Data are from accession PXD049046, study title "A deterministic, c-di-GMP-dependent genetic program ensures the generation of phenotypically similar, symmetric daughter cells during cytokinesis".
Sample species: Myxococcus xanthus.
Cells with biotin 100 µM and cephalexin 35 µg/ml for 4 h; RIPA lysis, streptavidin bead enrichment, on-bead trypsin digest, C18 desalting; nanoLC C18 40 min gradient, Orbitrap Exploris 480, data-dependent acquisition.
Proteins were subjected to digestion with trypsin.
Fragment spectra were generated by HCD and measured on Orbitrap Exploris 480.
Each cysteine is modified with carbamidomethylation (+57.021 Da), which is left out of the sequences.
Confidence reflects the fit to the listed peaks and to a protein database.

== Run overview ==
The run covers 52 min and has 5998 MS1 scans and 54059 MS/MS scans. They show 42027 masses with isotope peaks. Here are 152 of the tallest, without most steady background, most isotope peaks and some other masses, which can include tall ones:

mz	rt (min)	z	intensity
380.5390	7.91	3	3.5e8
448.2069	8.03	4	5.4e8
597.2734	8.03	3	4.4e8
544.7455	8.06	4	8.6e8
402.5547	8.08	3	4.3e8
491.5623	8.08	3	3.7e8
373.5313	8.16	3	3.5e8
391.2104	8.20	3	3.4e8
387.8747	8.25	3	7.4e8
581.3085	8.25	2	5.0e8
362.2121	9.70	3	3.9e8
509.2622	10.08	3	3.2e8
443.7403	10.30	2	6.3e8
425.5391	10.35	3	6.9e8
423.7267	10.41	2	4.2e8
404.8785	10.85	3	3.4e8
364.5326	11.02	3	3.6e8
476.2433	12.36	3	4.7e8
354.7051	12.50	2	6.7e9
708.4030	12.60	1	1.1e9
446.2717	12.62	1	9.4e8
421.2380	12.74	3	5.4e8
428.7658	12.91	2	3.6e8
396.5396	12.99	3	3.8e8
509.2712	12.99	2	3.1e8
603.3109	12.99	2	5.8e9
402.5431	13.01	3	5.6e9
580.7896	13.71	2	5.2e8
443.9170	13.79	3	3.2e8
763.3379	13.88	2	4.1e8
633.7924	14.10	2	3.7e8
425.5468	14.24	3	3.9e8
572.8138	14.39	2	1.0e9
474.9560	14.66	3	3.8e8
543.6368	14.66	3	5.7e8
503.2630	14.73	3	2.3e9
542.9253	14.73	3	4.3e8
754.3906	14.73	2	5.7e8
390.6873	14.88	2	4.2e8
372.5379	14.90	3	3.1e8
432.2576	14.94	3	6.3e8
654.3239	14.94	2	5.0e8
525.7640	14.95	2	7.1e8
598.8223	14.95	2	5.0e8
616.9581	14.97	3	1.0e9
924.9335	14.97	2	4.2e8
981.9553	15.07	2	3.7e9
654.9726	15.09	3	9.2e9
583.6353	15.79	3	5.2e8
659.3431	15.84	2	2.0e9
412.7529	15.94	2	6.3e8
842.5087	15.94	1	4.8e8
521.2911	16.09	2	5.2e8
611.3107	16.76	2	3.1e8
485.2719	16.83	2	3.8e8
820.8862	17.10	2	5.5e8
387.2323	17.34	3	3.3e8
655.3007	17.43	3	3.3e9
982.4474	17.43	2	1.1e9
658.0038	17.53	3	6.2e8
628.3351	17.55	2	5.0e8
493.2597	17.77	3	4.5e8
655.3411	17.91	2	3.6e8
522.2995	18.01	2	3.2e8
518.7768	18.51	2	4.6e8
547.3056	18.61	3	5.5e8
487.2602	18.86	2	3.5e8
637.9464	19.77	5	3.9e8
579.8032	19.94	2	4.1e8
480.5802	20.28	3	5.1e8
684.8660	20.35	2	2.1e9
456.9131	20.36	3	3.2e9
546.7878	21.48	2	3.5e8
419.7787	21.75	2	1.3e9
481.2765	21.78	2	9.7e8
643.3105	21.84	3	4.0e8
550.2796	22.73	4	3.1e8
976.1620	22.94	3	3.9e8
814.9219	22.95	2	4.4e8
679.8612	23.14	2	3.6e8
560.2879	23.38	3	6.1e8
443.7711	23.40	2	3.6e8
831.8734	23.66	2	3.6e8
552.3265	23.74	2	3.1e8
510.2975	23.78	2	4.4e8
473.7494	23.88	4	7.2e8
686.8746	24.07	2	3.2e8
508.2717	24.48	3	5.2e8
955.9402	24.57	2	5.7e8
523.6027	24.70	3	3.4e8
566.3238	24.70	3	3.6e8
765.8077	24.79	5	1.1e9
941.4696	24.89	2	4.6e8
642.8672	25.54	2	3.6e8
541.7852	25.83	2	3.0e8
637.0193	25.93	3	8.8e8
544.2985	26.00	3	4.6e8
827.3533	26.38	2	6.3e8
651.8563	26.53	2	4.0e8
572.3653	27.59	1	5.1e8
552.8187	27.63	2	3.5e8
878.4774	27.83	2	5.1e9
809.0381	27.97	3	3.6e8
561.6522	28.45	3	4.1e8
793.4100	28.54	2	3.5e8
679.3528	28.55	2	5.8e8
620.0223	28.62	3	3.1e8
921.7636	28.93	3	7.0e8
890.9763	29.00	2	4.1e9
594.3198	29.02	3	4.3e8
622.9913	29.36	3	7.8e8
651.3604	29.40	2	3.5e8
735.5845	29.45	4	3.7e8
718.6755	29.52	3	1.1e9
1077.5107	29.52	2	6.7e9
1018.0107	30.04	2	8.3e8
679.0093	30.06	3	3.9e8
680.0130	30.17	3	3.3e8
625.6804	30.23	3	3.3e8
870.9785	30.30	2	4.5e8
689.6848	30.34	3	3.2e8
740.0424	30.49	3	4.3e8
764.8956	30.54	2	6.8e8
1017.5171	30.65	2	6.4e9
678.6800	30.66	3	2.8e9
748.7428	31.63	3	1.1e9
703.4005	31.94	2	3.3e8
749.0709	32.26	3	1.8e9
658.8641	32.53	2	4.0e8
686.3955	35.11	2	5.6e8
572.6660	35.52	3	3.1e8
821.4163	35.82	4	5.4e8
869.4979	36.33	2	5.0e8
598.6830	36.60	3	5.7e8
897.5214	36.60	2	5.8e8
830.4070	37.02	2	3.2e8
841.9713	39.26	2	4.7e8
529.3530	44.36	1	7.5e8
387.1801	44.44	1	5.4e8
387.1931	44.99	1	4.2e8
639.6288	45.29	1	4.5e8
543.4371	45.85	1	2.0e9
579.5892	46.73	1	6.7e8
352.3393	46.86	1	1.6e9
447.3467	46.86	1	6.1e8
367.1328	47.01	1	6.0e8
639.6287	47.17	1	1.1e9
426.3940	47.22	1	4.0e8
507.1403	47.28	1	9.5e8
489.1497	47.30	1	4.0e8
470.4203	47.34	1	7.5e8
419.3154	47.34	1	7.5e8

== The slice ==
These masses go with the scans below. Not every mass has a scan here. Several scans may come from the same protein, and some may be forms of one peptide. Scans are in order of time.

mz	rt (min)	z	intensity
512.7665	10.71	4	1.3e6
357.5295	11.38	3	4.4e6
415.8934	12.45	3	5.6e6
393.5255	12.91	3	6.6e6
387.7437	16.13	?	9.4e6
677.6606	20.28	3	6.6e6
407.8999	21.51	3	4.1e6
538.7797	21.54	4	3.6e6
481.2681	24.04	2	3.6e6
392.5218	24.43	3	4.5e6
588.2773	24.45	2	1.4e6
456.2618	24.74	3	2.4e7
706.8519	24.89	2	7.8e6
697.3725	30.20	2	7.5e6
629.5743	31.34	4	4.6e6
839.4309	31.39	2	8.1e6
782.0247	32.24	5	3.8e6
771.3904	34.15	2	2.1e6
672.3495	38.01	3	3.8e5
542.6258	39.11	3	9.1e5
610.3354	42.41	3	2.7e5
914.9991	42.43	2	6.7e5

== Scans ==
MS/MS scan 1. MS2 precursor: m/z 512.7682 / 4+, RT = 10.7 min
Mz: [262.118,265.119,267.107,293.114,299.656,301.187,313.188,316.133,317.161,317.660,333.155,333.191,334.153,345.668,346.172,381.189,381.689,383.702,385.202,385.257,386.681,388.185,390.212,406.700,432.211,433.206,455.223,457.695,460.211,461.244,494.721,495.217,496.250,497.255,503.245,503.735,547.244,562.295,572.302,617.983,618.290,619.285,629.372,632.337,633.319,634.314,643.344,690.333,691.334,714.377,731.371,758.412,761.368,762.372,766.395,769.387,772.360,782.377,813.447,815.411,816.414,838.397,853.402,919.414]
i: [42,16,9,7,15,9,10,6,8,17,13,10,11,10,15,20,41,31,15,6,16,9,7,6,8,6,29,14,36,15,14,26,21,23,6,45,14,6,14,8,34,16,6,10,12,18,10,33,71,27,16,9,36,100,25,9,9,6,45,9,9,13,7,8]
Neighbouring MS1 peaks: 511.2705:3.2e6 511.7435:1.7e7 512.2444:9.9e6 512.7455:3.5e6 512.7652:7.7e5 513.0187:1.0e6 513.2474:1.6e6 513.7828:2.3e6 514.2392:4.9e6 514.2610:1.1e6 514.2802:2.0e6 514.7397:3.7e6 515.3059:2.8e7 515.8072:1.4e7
Candidates:
  PVSVQKQEETGVPAHASAGR	very likely
Source protein: Cytochrome P450 family protein (MXAN_7298, Q1CW12)
Peaks accounted for: y6++ (299.656) | y8++ (383.702) | y4 (390.212) | y5 (461.244) | y18+++ (617.983) | b12-NH3++ (633.319) | y8 (766.395) | y15++ (769.387)
Probable co-eluting peptide: NFAGHYSAR, 2+, precursor 511.74. Ions: b2 (262.118) | b3 (333.155) | y4 (496.250) | y6 (690.333) | y7 (761.368)

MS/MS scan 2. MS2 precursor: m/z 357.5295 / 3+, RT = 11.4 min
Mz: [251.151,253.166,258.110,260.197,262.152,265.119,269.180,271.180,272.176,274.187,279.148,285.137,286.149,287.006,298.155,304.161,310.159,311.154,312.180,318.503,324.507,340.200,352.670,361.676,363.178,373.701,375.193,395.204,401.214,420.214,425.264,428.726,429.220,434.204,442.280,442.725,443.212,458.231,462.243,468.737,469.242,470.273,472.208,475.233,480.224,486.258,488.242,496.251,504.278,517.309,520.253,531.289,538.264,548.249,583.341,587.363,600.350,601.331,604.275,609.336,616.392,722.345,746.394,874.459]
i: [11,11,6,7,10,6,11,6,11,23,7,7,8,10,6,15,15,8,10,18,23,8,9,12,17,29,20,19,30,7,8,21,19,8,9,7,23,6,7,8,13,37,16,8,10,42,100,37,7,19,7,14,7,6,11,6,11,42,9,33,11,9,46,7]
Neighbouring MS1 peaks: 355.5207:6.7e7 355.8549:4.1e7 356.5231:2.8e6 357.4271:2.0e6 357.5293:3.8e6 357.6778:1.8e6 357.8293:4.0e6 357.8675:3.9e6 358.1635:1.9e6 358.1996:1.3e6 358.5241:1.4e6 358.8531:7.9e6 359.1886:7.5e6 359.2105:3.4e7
Candidates:
  VPQHLTYGR	near certain
Source protein: Cytochrome P450 family protein (MXAN_7298, Q1CW12)
Peaks accounted for: y8+++ (324.507) | int PQH (363.178) | y6++ (373.701) | y3 (395.204) | y7-H2O++ (428.726) | y7-NH3++ (429.220) | b4 (462.243) | y8++ (486.258) | y4 (496.251) | y5 (609.336) | y6 (746.394) | y7 (874.459)

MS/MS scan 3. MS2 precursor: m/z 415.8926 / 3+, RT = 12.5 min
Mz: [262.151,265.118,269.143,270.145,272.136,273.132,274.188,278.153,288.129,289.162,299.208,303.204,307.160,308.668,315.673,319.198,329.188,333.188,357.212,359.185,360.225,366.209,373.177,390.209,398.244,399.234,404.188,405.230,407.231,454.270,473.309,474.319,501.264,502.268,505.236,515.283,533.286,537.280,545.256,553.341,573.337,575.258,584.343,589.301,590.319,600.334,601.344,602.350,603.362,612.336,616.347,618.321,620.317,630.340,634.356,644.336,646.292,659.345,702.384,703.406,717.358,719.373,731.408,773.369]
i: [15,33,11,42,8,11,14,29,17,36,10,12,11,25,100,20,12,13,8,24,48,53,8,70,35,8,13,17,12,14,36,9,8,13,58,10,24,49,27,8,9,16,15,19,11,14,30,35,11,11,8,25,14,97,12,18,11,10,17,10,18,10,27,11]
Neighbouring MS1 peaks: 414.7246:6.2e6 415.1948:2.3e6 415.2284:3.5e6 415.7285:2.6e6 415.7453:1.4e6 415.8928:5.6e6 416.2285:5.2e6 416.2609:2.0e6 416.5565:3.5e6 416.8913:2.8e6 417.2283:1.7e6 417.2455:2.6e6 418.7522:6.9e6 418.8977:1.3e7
Candidates:
  TAKEDVELGGVK	very likely
Source protein: Cytochrome P450 family protein (MXAN_7298, Q1CW12)
Peaks accounted for: b5++ (273.132) | y3 (303.204) | y4 (360.225) | y5 (473.309) | b5 (545.256) | y6-H2O (584.343) | y6 (602.350) | b7 (773.369)
Probable co-eluting peptide: AKDTLTITDNR, 3+, precursor 416.56. Ions: y2 (289.162) | y3 (404.188) | y4 (505.236) | y5 (618.321) | y6 (719.373)

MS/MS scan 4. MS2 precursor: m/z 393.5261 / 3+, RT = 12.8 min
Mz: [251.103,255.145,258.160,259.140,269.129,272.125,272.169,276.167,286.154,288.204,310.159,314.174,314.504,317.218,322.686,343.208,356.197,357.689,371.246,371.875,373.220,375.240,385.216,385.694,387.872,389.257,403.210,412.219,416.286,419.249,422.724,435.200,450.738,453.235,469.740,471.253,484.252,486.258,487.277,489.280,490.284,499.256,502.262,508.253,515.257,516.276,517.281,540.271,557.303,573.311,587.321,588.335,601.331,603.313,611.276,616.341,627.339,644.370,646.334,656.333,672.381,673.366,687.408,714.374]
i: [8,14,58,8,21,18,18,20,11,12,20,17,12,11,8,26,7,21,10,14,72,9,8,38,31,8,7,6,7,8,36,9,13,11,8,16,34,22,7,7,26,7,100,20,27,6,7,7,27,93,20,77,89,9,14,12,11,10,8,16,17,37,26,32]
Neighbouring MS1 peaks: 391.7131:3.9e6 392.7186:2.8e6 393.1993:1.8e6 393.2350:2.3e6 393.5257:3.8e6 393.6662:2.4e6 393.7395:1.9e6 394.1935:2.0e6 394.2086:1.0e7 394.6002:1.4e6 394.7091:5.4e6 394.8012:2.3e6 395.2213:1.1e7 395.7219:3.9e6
Candidates:
  YDSVSHAMIR	very likely
Source protein: Cytochrome P450 family protein (MXAN_7298, Q1CW12)
Peaks accounted for: a2 (251.103) | y2 (288.204) | y5++ (314.174) | y6++ (357.689) | y3 (419.249) | y8++ (450.738) | y4 (490.284) | y9++ (508.253) | y5 (627.339) | y6 (714.374)

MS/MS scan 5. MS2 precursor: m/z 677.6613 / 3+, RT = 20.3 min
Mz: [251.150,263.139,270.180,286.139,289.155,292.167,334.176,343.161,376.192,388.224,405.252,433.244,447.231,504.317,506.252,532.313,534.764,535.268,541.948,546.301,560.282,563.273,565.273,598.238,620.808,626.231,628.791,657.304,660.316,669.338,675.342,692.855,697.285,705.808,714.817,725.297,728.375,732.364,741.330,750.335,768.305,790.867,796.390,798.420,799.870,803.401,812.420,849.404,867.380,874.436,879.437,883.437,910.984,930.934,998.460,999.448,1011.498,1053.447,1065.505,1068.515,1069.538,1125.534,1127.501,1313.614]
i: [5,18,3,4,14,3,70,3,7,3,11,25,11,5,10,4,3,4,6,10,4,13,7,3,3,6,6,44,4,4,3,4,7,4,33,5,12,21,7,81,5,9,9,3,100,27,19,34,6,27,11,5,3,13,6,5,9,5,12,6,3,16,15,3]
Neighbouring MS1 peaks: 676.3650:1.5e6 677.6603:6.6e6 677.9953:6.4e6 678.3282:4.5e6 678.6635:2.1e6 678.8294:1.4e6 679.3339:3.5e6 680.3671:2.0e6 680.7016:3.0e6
Candidates: unknown

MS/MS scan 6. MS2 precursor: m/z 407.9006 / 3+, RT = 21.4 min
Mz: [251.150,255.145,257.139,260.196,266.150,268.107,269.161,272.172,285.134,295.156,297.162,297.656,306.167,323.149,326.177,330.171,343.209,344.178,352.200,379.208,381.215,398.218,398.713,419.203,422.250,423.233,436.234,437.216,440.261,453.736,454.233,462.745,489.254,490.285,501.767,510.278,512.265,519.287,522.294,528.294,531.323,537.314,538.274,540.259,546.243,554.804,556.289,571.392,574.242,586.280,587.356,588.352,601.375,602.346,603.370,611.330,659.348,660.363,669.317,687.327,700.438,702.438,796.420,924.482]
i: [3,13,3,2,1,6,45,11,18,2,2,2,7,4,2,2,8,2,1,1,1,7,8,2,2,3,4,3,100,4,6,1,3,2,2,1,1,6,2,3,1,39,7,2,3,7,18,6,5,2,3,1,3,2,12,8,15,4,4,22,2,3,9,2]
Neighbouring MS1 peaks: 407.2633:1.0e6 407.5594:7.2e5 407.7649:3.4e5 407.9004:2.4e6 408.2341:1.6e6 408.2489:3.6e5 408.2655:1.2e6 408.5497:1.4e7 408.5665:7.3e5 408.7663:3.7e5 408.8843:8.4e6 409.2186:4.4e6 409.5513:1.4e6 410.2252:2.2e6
Candidates:
  LALQHGLWQR	very likely
Source protein: Cytochrome P450 family protein (MXAN_7298, Q1CW12)
Peaks accounted for: y6++ (398.713) | y7-NH3++ (454.233) | y7++ (462.745) | y3 (489.254) | y8++ (519.287) | y9++ (554.804) | y4 (602.346) | y6 (796.420) | y7 (924.482)
Probable co-eluting peptide: FHLTGMPPAPR, 3+, precursor 408.55. Ions: y2 (272.172) | b2 (285.134) | y3 (343.209) | b3 (398.218) | y4 (440.261) | y5 (537.314) | b5 (556.289) | b6 (687.327)

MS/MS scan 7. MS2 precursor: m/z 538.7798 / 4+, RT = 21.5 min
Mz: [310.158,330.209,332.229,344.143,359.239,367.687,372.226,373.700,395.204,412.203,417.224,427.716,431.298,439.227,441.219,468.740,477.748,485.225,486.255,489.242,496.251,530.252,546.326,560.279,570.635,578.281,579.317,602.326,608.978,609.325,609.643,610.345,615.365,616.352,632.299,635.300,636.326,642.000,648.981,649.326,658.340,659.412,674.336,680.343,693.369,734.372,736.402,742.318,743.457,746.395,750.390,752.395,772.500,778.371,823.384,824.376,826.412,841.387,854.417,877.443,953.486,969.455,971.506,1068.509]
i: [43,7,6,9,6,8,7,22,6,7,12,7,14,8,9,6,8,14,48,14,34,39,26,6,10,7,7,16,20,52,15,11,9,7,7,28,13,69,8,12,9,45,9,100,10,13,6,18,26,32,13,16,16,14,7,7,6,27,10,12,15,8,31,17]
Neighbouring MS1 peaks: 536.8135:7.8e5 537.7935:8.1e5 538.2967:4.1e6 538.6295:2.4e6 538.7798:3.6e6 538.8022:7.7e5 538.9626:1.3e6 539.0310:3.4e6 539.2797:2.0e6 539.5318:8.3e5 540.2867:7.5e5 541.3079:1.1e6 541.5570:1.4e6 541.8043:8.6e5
Compared with scan 2, the neutral mass is about 1081.52 Da heavier. Recurring here: that scan's y3, y4, y6, y6++ and y8++.
Candidates:
  LDVDREK[Biotin]VPQHLTYGR	likely
Source protein: Cytochrome P450 family protein (MXAN_7298, Q1CW12), if the peptide is right
Peaks accounted for: y6++ (373.700) | y3 (395.204) | y8-NH3++ (477.748) | y8++ (486.255) | y4 (496.251) | y12+++ (570.635) | y13+++ (608.978) | y14+++ (642.000) | y15+++ (680.343) | y6 (746.395) | y8 (971.506)

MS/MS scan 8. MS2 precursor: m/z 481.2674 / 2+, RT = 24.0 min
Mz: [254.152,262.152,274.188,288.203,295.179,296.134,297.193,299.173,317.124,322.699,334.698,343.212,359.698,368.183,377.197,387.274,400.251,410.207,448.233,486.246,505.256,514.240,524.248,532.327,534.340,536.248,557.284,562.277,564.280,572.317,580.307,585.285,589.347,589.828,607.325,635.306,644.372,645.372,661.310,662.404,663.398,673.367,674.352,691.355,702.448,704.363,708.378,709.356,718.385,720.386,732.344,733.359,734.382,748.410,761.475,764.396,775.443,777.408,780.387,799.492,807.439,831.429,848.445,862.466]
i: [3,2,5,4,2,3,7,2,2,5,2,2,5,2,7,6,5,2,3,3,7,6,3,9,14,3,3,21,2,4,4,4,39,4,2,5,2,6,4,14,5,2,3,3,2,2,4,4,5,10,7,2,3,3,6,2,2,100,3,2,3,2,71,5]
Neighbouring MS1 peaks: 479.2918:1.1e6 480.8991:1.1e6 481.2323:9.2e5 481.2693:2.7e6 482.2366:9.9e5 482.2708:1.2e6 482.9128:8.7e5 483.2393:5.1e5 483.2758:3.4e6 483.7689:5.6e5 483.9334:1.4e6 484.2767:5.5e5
Candidates:
  IAGMGPFIR	near certain
Source protein: Cytochrome P450 family protein (MXAN_7298, Q1CW12)
Peaks accounted for: y2 (288.203) | y5++ (295.179) | y4 (532.327) | y5-NH3 (572.317) | y5 (589.347) | y6 (720.386) | y7 (777.408) | y8 (848.445)
Probable co-eluting peptide: FASHAFAFGGAMAR, 3+, precursor 480.90. Ions: y3 (377.197) | y4 (448.233) | y5 (505.256) | b5 (514.240) | y6 (562.277) | b6 (661.310) | b7 (732.344) | y8 (780.387)

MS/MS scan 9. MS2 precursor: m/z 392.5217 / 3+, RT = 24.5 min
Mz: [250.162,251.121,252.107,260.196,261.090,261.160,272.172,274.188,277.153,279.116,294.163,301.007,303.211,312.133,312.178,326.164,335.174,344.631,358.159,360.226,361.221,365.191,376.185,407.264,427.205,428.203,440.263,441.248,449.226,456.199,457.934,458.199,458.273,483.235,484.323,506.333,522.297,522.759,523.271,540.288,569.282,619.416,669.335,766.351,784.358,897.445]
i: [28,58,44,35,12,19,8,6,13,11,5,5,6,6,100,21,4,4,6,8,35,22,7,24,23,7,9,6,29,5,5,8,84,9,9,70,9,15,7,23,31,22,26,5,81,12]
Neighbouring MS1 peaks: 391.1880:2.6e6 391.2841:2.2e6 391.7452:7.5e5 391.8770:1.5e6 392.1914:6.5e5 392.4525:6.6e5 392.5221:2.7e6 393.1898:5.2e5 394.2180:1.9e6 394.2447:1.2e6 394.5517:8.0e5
Candidates:
  MFLDELDHR	near certain
Source protein: Lrp/AsnC family transcriptional regulator (AsnC-like, Q8KM39)
Peaks accounted for: a2 (251.121) | int FL (261.160) | b2 (279.116) | y2 (312.178) | y5-H2O++ (326.164) | int LDE (358.159) | int FLD (376.185) | y3 (427.205) | y7++ (449.226) | y8++ (522.759) | y4 (540.288) | y5 (669.335) | y6-H2O (766.351) | y6 (784.358) | y7 (897.445)

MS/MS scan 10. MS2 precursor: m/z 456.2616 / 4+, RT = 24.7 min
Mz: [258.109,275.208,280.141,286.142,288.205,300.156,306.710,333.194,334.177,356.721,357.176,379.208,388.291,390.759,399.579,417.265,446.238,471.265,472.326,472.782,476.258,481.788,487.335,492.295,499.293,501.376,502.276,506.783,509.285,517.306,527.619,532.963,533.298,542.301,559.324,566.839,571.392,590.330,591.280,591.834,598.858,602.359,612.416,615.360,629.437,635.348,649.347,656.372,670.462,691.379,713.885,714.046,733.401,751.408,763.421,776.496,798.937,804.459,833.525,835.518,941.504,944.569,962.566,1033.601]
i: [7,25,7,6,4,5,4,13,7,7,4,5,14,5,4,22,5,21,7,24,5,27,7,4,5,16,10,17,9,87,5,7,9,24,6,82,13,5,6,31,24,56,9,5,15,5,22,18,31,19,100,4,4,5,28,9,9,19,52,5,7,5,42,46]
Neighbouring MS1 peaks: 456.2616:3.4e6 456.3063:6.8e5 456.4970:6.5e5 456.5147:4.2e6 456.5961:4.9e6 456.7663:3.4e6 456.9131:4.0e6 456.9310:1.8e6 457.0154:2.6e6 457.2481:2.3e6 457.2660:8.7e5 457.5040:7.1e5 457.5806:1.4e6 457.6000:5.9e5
Candidates: no peptide assigned
Some peaks fit a peptide that may have been co-isolated: YAVAEGFQLLKK, 3+, precursor 456.26. Ions: y2 (275.208) | b3 (334.177) | y3 (388.291) | y4 (501.376) | b6 (591.280) | y5 (629.437) | y7 (833.525) | y8 (962.566) | y9 (1033.601)

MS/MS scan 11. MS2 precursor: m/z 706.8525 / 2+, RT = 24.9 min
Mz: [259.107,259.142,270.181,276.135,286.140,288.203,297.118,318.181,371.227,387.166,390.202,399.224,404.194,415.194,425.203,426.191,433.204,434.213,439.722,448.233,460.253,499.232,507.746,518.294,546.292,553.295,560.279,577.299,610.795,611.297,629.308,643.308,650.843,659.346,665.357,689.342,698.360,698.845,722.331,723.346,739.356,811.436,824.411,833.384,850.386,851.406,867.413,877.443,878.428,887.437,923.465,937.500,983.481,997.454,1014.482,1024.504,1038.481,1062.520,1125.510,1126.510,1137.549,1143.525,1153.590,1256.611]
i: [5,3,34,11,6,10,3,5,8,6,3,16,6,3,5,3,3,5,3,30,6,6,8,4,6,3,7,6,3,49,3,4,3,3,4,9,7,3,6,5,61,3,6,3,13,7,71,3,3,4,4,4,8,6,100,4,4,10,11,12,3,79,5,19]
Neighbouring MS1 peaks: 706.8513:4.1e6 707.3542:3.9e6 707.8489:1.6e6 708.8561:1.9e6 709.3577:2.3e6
Candidates:
  GVIEFQQYCIR	near certain
Source protein: Cytochrome P450 family protein (MXAN_7298, Q1CW12)
Peaks accounted for: b3 (270.181) | int FQ (276.135) | y2 (288.203) | a4 (371.227) | int IEF (390.202) | b4 (399.224) | int FQQ (404.194) | y6++ (434.213) | y3 (448.233) | y7-NH3++ (499.232) | y7++ (507.746) | a5 (518.294) | b5 (546.292) | y4 (611.297) | y5-NH3 (722.331) | y5 (739.356) | y6-NH3 (850.386) | y6 (867.413) | y7-NH3 (997.454) | y7 (1014.482) | b9 (1125.510) | y8-NH3 (1126.510) | y8 (1143.525) | y9 (1256.611)

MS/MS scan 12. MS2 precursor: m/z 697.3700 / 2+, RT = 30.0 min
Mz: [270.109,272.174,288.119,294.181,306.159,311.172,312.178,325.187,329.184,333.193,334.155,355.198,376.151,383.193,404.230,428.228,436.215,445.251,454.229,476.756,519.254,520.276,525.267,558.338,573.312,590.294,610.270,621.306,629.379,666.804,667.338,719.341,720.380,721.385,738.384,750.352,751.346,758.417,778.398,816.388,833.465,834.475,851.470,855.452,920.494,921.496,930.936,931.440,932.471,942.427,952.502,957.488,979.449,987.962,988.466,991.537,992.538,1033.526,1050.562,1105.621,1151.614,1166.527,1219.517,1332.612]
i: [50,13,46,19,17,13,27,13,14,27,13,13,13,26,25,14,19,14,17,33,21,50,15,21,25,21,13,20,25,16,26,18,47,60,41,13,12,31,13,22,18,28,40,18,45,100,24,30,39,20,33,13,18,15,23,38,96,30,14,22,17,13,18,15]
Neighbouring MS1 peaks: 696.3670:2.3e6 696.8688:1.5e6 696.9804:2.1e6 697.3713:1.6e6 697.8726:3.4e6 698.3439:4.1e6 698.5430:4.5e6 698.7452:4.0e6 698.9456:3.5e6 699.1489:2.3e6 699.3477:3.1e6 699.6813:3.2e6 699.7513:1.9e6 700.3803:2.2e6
Candidates:
  ELTQALAFPEFK	near certain
Source protein: 2,3-bisphosphoglycerate-independent phosphoglycerate mutase (gpmI, Q1DCX8)
Peaks accounted for: y2 (294.181) | b4-H2O (454.229) | y4 (520.276) | b5-H2O (525.267) | y5 (667.338) | y6-H2O (720.380) | y6 (738.384) | y7-H2O (833.465) | y7 (851.470) | y9-NH3 (1033.526) | y9 (1050.562) | y10 (1151.614)
Probable co-eluting peptide: DATLASLFQAQAR, 2+, precursor 696.37. Ions: b3 (288.119) | y4 (445.251) | y5 (573.312) | y8 (920.494) | y9 (991.537)

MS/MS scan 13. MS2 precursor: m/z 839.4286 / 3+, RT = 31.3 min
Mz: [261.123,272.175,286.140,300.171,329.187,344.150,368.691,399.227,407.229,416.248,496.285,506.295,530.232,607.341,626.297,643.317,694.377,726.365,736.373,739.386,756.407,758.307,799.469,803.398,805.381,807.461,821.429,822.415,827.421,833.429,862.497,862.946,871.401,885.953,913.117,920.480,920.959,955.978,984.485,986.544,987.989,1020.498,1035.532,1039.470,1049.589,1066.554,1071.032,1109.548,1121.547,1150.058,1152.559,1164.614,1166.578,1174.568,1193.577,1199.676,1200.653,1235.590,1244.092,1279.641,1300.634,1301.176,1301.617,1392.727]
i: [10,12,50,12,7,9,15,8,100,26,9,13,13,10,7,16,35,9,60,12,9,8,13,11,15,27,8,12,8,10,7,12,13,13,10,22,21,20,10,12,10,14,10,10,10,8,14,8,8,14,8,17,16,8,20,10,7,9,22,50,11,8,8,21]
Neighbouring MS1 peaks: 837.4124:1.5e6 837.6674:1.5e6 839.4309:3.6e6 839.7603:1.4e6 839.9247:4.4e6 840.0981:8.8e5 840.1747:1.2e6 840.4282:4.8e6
Candidates:
  AILDQGFPTAHVLLGMDPPEHTR picked at isotope +1	toss-up
Source protein: Cytochrome P450 family protein (MXAN_7298, Q1CW12), if the peptide is right
Peaks accounted for: y6++ (368.691) | y6 (736.373) | precursor-NH3+++ (833.429) | y16++ (885.953) | y18++ (987.989) | y9 (1039.470) | y20++ (1109.548) | y10 (1152.559)

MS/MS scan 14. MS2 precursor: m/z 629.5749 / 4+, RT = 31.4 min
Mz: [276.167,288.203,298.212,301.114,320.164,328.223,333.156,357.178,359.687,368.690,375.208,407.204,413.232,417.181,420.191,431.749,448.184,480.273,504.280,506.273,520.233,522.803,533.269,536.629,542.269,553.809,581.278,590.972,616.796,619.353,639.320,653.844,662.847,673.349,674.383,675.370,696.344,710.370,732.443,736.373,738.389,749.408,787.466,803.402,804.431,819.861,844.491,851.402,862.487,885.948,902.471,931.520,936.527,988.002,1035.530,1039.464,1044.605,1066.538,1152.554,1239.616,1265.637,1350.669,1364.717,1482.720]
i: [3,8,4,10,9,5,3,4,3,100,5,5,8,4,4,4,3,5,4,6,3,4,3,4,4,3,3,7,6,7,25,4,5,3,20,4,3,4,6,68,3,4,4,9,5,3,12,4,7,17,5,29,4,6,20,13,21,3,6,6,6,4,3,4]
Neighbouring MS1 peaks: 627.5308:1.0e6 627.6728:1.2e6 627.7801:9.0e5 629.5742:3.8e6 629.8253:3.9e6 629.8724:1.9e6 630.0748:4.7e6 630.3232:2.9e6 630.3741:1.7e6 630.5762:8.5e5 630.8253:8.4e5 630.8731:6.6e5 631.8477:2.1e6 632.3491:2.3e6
Candidates:
  AILDQGFPTAHVLLGMDPPEHTR	near certain
Source protein: Cytochrome P450 family protein (MXAN_7298, Q1CW12)
Peaks accounted for: y2 (276.167) | b3 (298.212) | int DQG (301.114) | y5++ (320.164) | int QGF (333.156) | int LDQ (357.178) | y6-H2O++ (359.687) | y6++ (368.690) | int PTAH (407.204) | int LGMD (417.181) | int DQGF (448.184) | int PTAHV (506.273) | y9++ (520.233) | y4 (542.269) | y16+++ (590.972) | int PTAHVL (619.353) | y5 (639.320) | y6 (736.373) | y7 (851.402) | y16++ (885.948) | y18++ (988.002) | y9 (1039.464) | y10 (1152.554) | y11 (1265.637)
Probable co-eluting peptide: TLLSGLGITDLR, 2+, precursor 629.87. Ions: y2 (288.203) | b3 (328.223) | y4 (504.280) | y6 (674.383) | y7 (787.466) | y8 (844.491) | y9 (931.520) | y10 (1044.605)

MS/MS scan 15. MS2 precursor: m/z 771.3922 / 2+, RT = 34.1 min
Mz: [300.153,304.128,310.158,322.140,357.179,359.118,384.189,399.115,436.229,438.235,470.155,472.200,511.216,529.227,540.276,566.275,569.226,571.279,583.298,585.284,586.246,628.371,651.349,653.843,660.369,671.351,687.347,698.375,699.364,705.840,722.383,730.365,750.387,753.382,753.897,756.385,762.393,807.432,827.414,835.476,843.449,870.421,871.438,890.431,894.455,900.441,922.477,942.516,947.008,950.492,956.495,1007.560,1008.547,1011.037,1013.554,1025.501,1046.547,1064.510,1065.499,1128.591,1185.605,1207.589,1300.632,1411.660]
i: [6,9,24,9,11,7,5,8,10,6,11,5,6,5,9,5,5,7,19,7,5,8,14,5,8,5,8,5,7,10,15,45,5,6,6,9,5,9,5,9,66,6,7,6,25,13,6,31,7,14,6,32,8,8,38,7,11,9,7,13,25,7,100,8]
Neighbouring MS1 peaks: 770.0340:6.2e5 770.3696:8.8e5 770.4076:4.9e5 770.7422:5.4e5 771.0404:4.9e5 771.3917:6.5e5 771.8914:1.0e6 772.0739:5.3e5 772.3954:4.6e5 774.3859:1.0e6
Candidates:
  IQDGDAVIFFNFR	toss-up
  IQDGDAVLFFNFR	toss-up
Source protein: 2,3-bisphosphoglycerate-independent phosphoglycerate mutase (gpmI, Q1DCX8)
Peaks accounted for (first sequence): b3 (357.179) | int DGDA (359.118) | y3 (436.229) | b5-H2O (511.216) | b5 (529.227) | y4-NH3 (566.275) | y4 (583.298) | y12-H2O++ (705.840) | y5 (730.365) | precursor-H2O++ (762.393) | y6 (843.449) | y7 (942.516) | y8 (1013.554) | y9 (1128.591) | y10 (1185.605) | y11 (1300.632) | y12-NH3 (1411.660)

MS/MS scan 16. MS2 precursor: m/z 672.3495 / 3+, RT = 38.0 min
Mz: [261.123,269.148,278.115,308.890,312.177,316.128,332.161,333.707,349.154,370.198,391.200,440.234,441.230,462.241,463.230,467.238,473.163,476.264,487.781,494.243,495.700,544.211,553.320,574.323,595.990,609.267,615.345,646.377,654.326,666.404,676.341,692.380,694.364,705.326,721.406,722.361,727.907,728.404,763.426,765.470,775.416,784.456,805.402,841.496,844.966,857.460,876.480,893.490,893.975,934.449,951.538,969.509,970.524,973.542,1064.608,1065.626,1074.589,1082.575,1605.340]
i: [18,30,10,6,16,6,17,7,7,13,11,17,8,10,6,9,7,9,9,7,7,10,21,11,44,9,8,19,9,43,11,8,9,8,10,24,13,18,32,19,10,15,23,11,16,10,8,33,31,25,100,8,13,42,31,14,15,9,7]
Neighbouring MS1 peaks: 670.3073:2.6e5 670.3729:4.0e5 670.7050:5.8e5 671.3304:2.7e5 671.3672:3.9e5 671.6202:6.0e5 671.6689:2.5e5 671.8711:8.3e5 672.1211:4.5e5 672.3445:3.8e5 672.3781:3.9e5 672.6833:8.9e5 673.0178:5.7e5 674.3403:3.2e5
Candidates:
  DNPYAYNLIGEVLLQHR	near certain
Source protein: Tetratricopeptide repeat protein (HNV28_30565, A0A7Y4INN8)
Peaks accounted for: int PY (261.123) | int YN (278.115) | y2 (312.177) | int PYA (332.161) | y5++ (333.707) | int YNL (391.200) | y3 (440.234) | b4-NH3 (473.163) | y8++ (476.264) | b5-NH3 (544.211) | y4 (553.320) | y15+++ (595.990) | int PYAYN (609.267) | y11++ (646.377) | y5 (666.404) | y12++ (727.907) | y12++ 13C (728.404) | y13++ (763.426) | y6 (765.470) | y14++ (844.966) | y15++ (893.490) | y8 (951.538) | y9 (1064.608)

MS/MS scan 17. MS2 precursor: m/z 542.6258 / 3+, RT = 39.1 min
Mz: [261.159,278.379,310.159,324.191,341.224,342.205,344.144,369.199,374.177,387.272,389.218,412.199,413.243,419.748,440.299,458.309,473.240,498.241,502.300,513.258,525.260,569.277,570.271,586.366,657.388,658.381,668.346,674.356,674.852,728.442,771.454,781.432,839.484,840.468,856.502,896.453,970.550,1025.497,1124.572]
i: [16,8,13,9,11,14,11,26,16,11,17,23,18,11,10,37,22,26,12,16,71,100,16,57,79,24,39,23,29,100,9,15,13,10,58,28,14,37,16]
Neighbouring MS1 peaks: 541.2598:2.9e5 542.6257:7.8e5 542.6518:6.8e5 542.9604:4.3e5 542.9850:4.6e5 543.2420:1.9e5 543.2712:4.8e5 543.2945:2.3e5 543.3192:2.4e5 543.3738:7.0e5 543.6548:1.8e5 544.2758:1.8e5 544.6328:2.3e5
Candidates:
  FLQLVEDLVAEGHR	near certain
Source protein: DEAD/DEAH box helicase (HNV28_35605, A0A7Y4MVD7)
Peaks accounted for: b2 (261.159) | int VED (344.144) | y3 (369.199) | b3 (389.218) | y4 (498.241) | b4 (502.300) | y9++ (513.258) | y5 (569.277) | y6 (668.346) | y12-H2O++ (674.356) | y12-NH3++ (674.852) | y7 (781.432) | y8 (896.453) | y9 (1025.497) | y10 (1124.572)
Probable co-eluting peptide: MIEVIAIQAAQAVLR, 3+, precursor 542.65. Ions: y3 (387.272) | y4 (458.309) | b4 (473.240) | y5 (586.366) | y7 (728.442) | y8 (856.502)

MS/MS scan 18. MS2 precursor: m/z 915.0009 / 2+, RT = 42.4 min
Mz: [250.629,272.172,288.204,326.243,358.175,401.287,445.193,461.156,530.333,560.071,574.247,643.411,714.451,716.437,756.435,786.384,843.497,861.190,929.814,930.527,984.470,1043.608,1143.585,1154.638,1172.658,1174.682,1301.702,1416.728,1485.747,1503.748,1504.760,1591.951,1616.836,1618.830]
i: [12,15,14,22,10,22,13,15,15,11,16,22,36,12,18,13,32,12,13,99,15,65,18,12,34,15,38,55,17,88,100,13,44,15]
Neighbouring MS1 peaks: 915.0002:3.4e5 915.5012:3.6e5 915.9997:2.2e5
Candidates:
  LVLSDEELSEALELLR	near certain
Source protein: DEAD/DEAH box helicase (HNV28_35605, A0A7Y4MVD7)
Peaks accounted for: y2 (288.204) | b3 (326.243) | y3 (401.287) | int LSDE (445.193) | y4 (530.333) | y5 (643.411) | y6 (714.451) | b7 (786.384) | y7 (843.497) | y8 (930.527) | y9 (1043.608) | y10-H2O (1154.638) | y10 (1172.658) | y11 (1301.702) | y12 (1416.728) | y13-H2O (1485.747) | y13 (1503.748) | y13 13C (1504.760) | y14 (1616.836)

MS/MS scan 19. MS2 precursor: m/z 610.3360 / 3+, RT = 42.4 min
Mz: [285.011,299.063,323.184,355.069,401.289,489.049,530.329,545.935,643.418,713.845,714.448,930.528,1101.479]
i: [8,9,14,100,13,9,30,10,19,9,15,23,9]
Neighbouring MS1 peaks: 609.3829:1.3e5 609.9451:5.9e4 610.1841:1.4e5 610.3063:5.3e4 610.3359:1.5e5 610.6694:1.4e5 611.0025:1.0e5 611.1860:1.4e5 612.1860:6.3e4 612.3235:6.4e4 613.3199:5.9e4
The same neutral mass as scan 18, at another charge and at about the same time. Recurring here: that scan's y3, y4, y5, y6 and y8.
Candidates:
  LVLSDEELSEALELLR	very likely
Source protein: DEAD/DEAH box helicase (HNV28_35605, A0A7Y4MVD7)
Peaks accounted for: y3 (401.289) | y4 (530.329) | y5 (643.418) | y6 (714.448) | y8 (930.528)

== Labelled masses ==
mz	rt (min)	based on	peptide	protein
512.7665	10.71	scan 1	PVSVQKQEETGVPAHASAGR	Cytochrome P450 family protein (Q1CW12)
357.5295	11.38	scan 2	VPQHLTYGR	Cytochrome P450 family protein (Q1CW12)
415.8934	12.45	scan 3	TAKEDVELGGVK	Cytochrome P450 family protein (Q1CW12)
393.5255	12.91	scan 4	YDSVSHAMIR	Cytochrome P450 family protein (Q1CW12)
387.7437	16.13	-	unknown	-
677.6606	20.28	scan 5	unknown	-
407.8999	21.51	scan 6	LALQHGLWQR	Cytochrome P450 family protein (Q1CW12)
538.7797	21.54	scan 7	LDVDREK[Biotin]VPQHLTYGR (uncertain)	Cytochrome P450 family protein (Q1CW12), if the peptide is right
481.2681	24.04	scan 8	IAGMGPFIR	Cytochrome P450 family protein (Q1CW12)
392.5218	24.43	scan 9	MFLDELDHR	AsnC-like
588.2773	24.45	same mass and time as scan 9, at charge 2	MFLDELDHR	AsnC-like
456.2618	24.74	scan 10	unknown	-
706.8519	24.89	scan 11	GVIEFQQYCIR	Cytochrome P450 family protein (Q1CW12)
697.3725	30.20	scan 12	ELTQALAFPEFK	gpmI
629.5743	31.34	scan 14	AILDQGFPTAHVLLGMDPPEHTR	Cytochrome P450 family protein (Q1CW12)
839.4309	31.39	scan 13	AILDQGFPTAHVLLGMDPPEHTR picked at isotope +1 (uncertain)	Cytochrome P450 family protein (Q1CW12), if the peptide is right
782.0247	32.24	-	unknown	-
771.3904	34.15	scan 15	IQDGDAVIFFNFR (I or L uncertain)	gpmI
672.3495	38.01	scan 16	DNPYAYNLIGEVLLQHR	Tetratricopeptide repeat protein (A0A7Y4INN8)
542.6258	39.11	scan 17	FLQLVEDLVAEGHR	DEAD/DEAH box helicase (A0A7Y4MVD7)
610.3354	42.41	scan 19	LVLSDEELSEALELLR	DEAD/DEAH box helicase (A0A7Y4MVD7)
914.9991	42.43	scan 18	LVLSDEELSEALELLR	DEAD/DEAH box helicase (A0A7Y4MVD7)

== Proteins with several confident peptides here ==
- Scans 1, 2, 3, 4, 6, 8, 11 and 14: 8 peptides of Cytochrome P450 family protein (MXAN_7298, Q1CW12). These scans cover residues 2-21, 98-120, 134-142, 213-223, 281-290, 308-329 and 363-371 of its 429 residues. Scans 7 and 13 may belong here too.
- Scans 12 and 15: 2 peptides of 2,3-bisphosphoglycerate-independent phosphoglycerate mutase (gpmI, Q1DCX8). These scans cover residues 250-262 and 268-279 of its 513 residues.
- Scans 17, 18 and 19: 2 peptides of DEAD/DEAH box helicase (HNV28_35605, A0A7Y4MVD7). These scans cover residues 235-250 and 919-932 of its 1083 residues.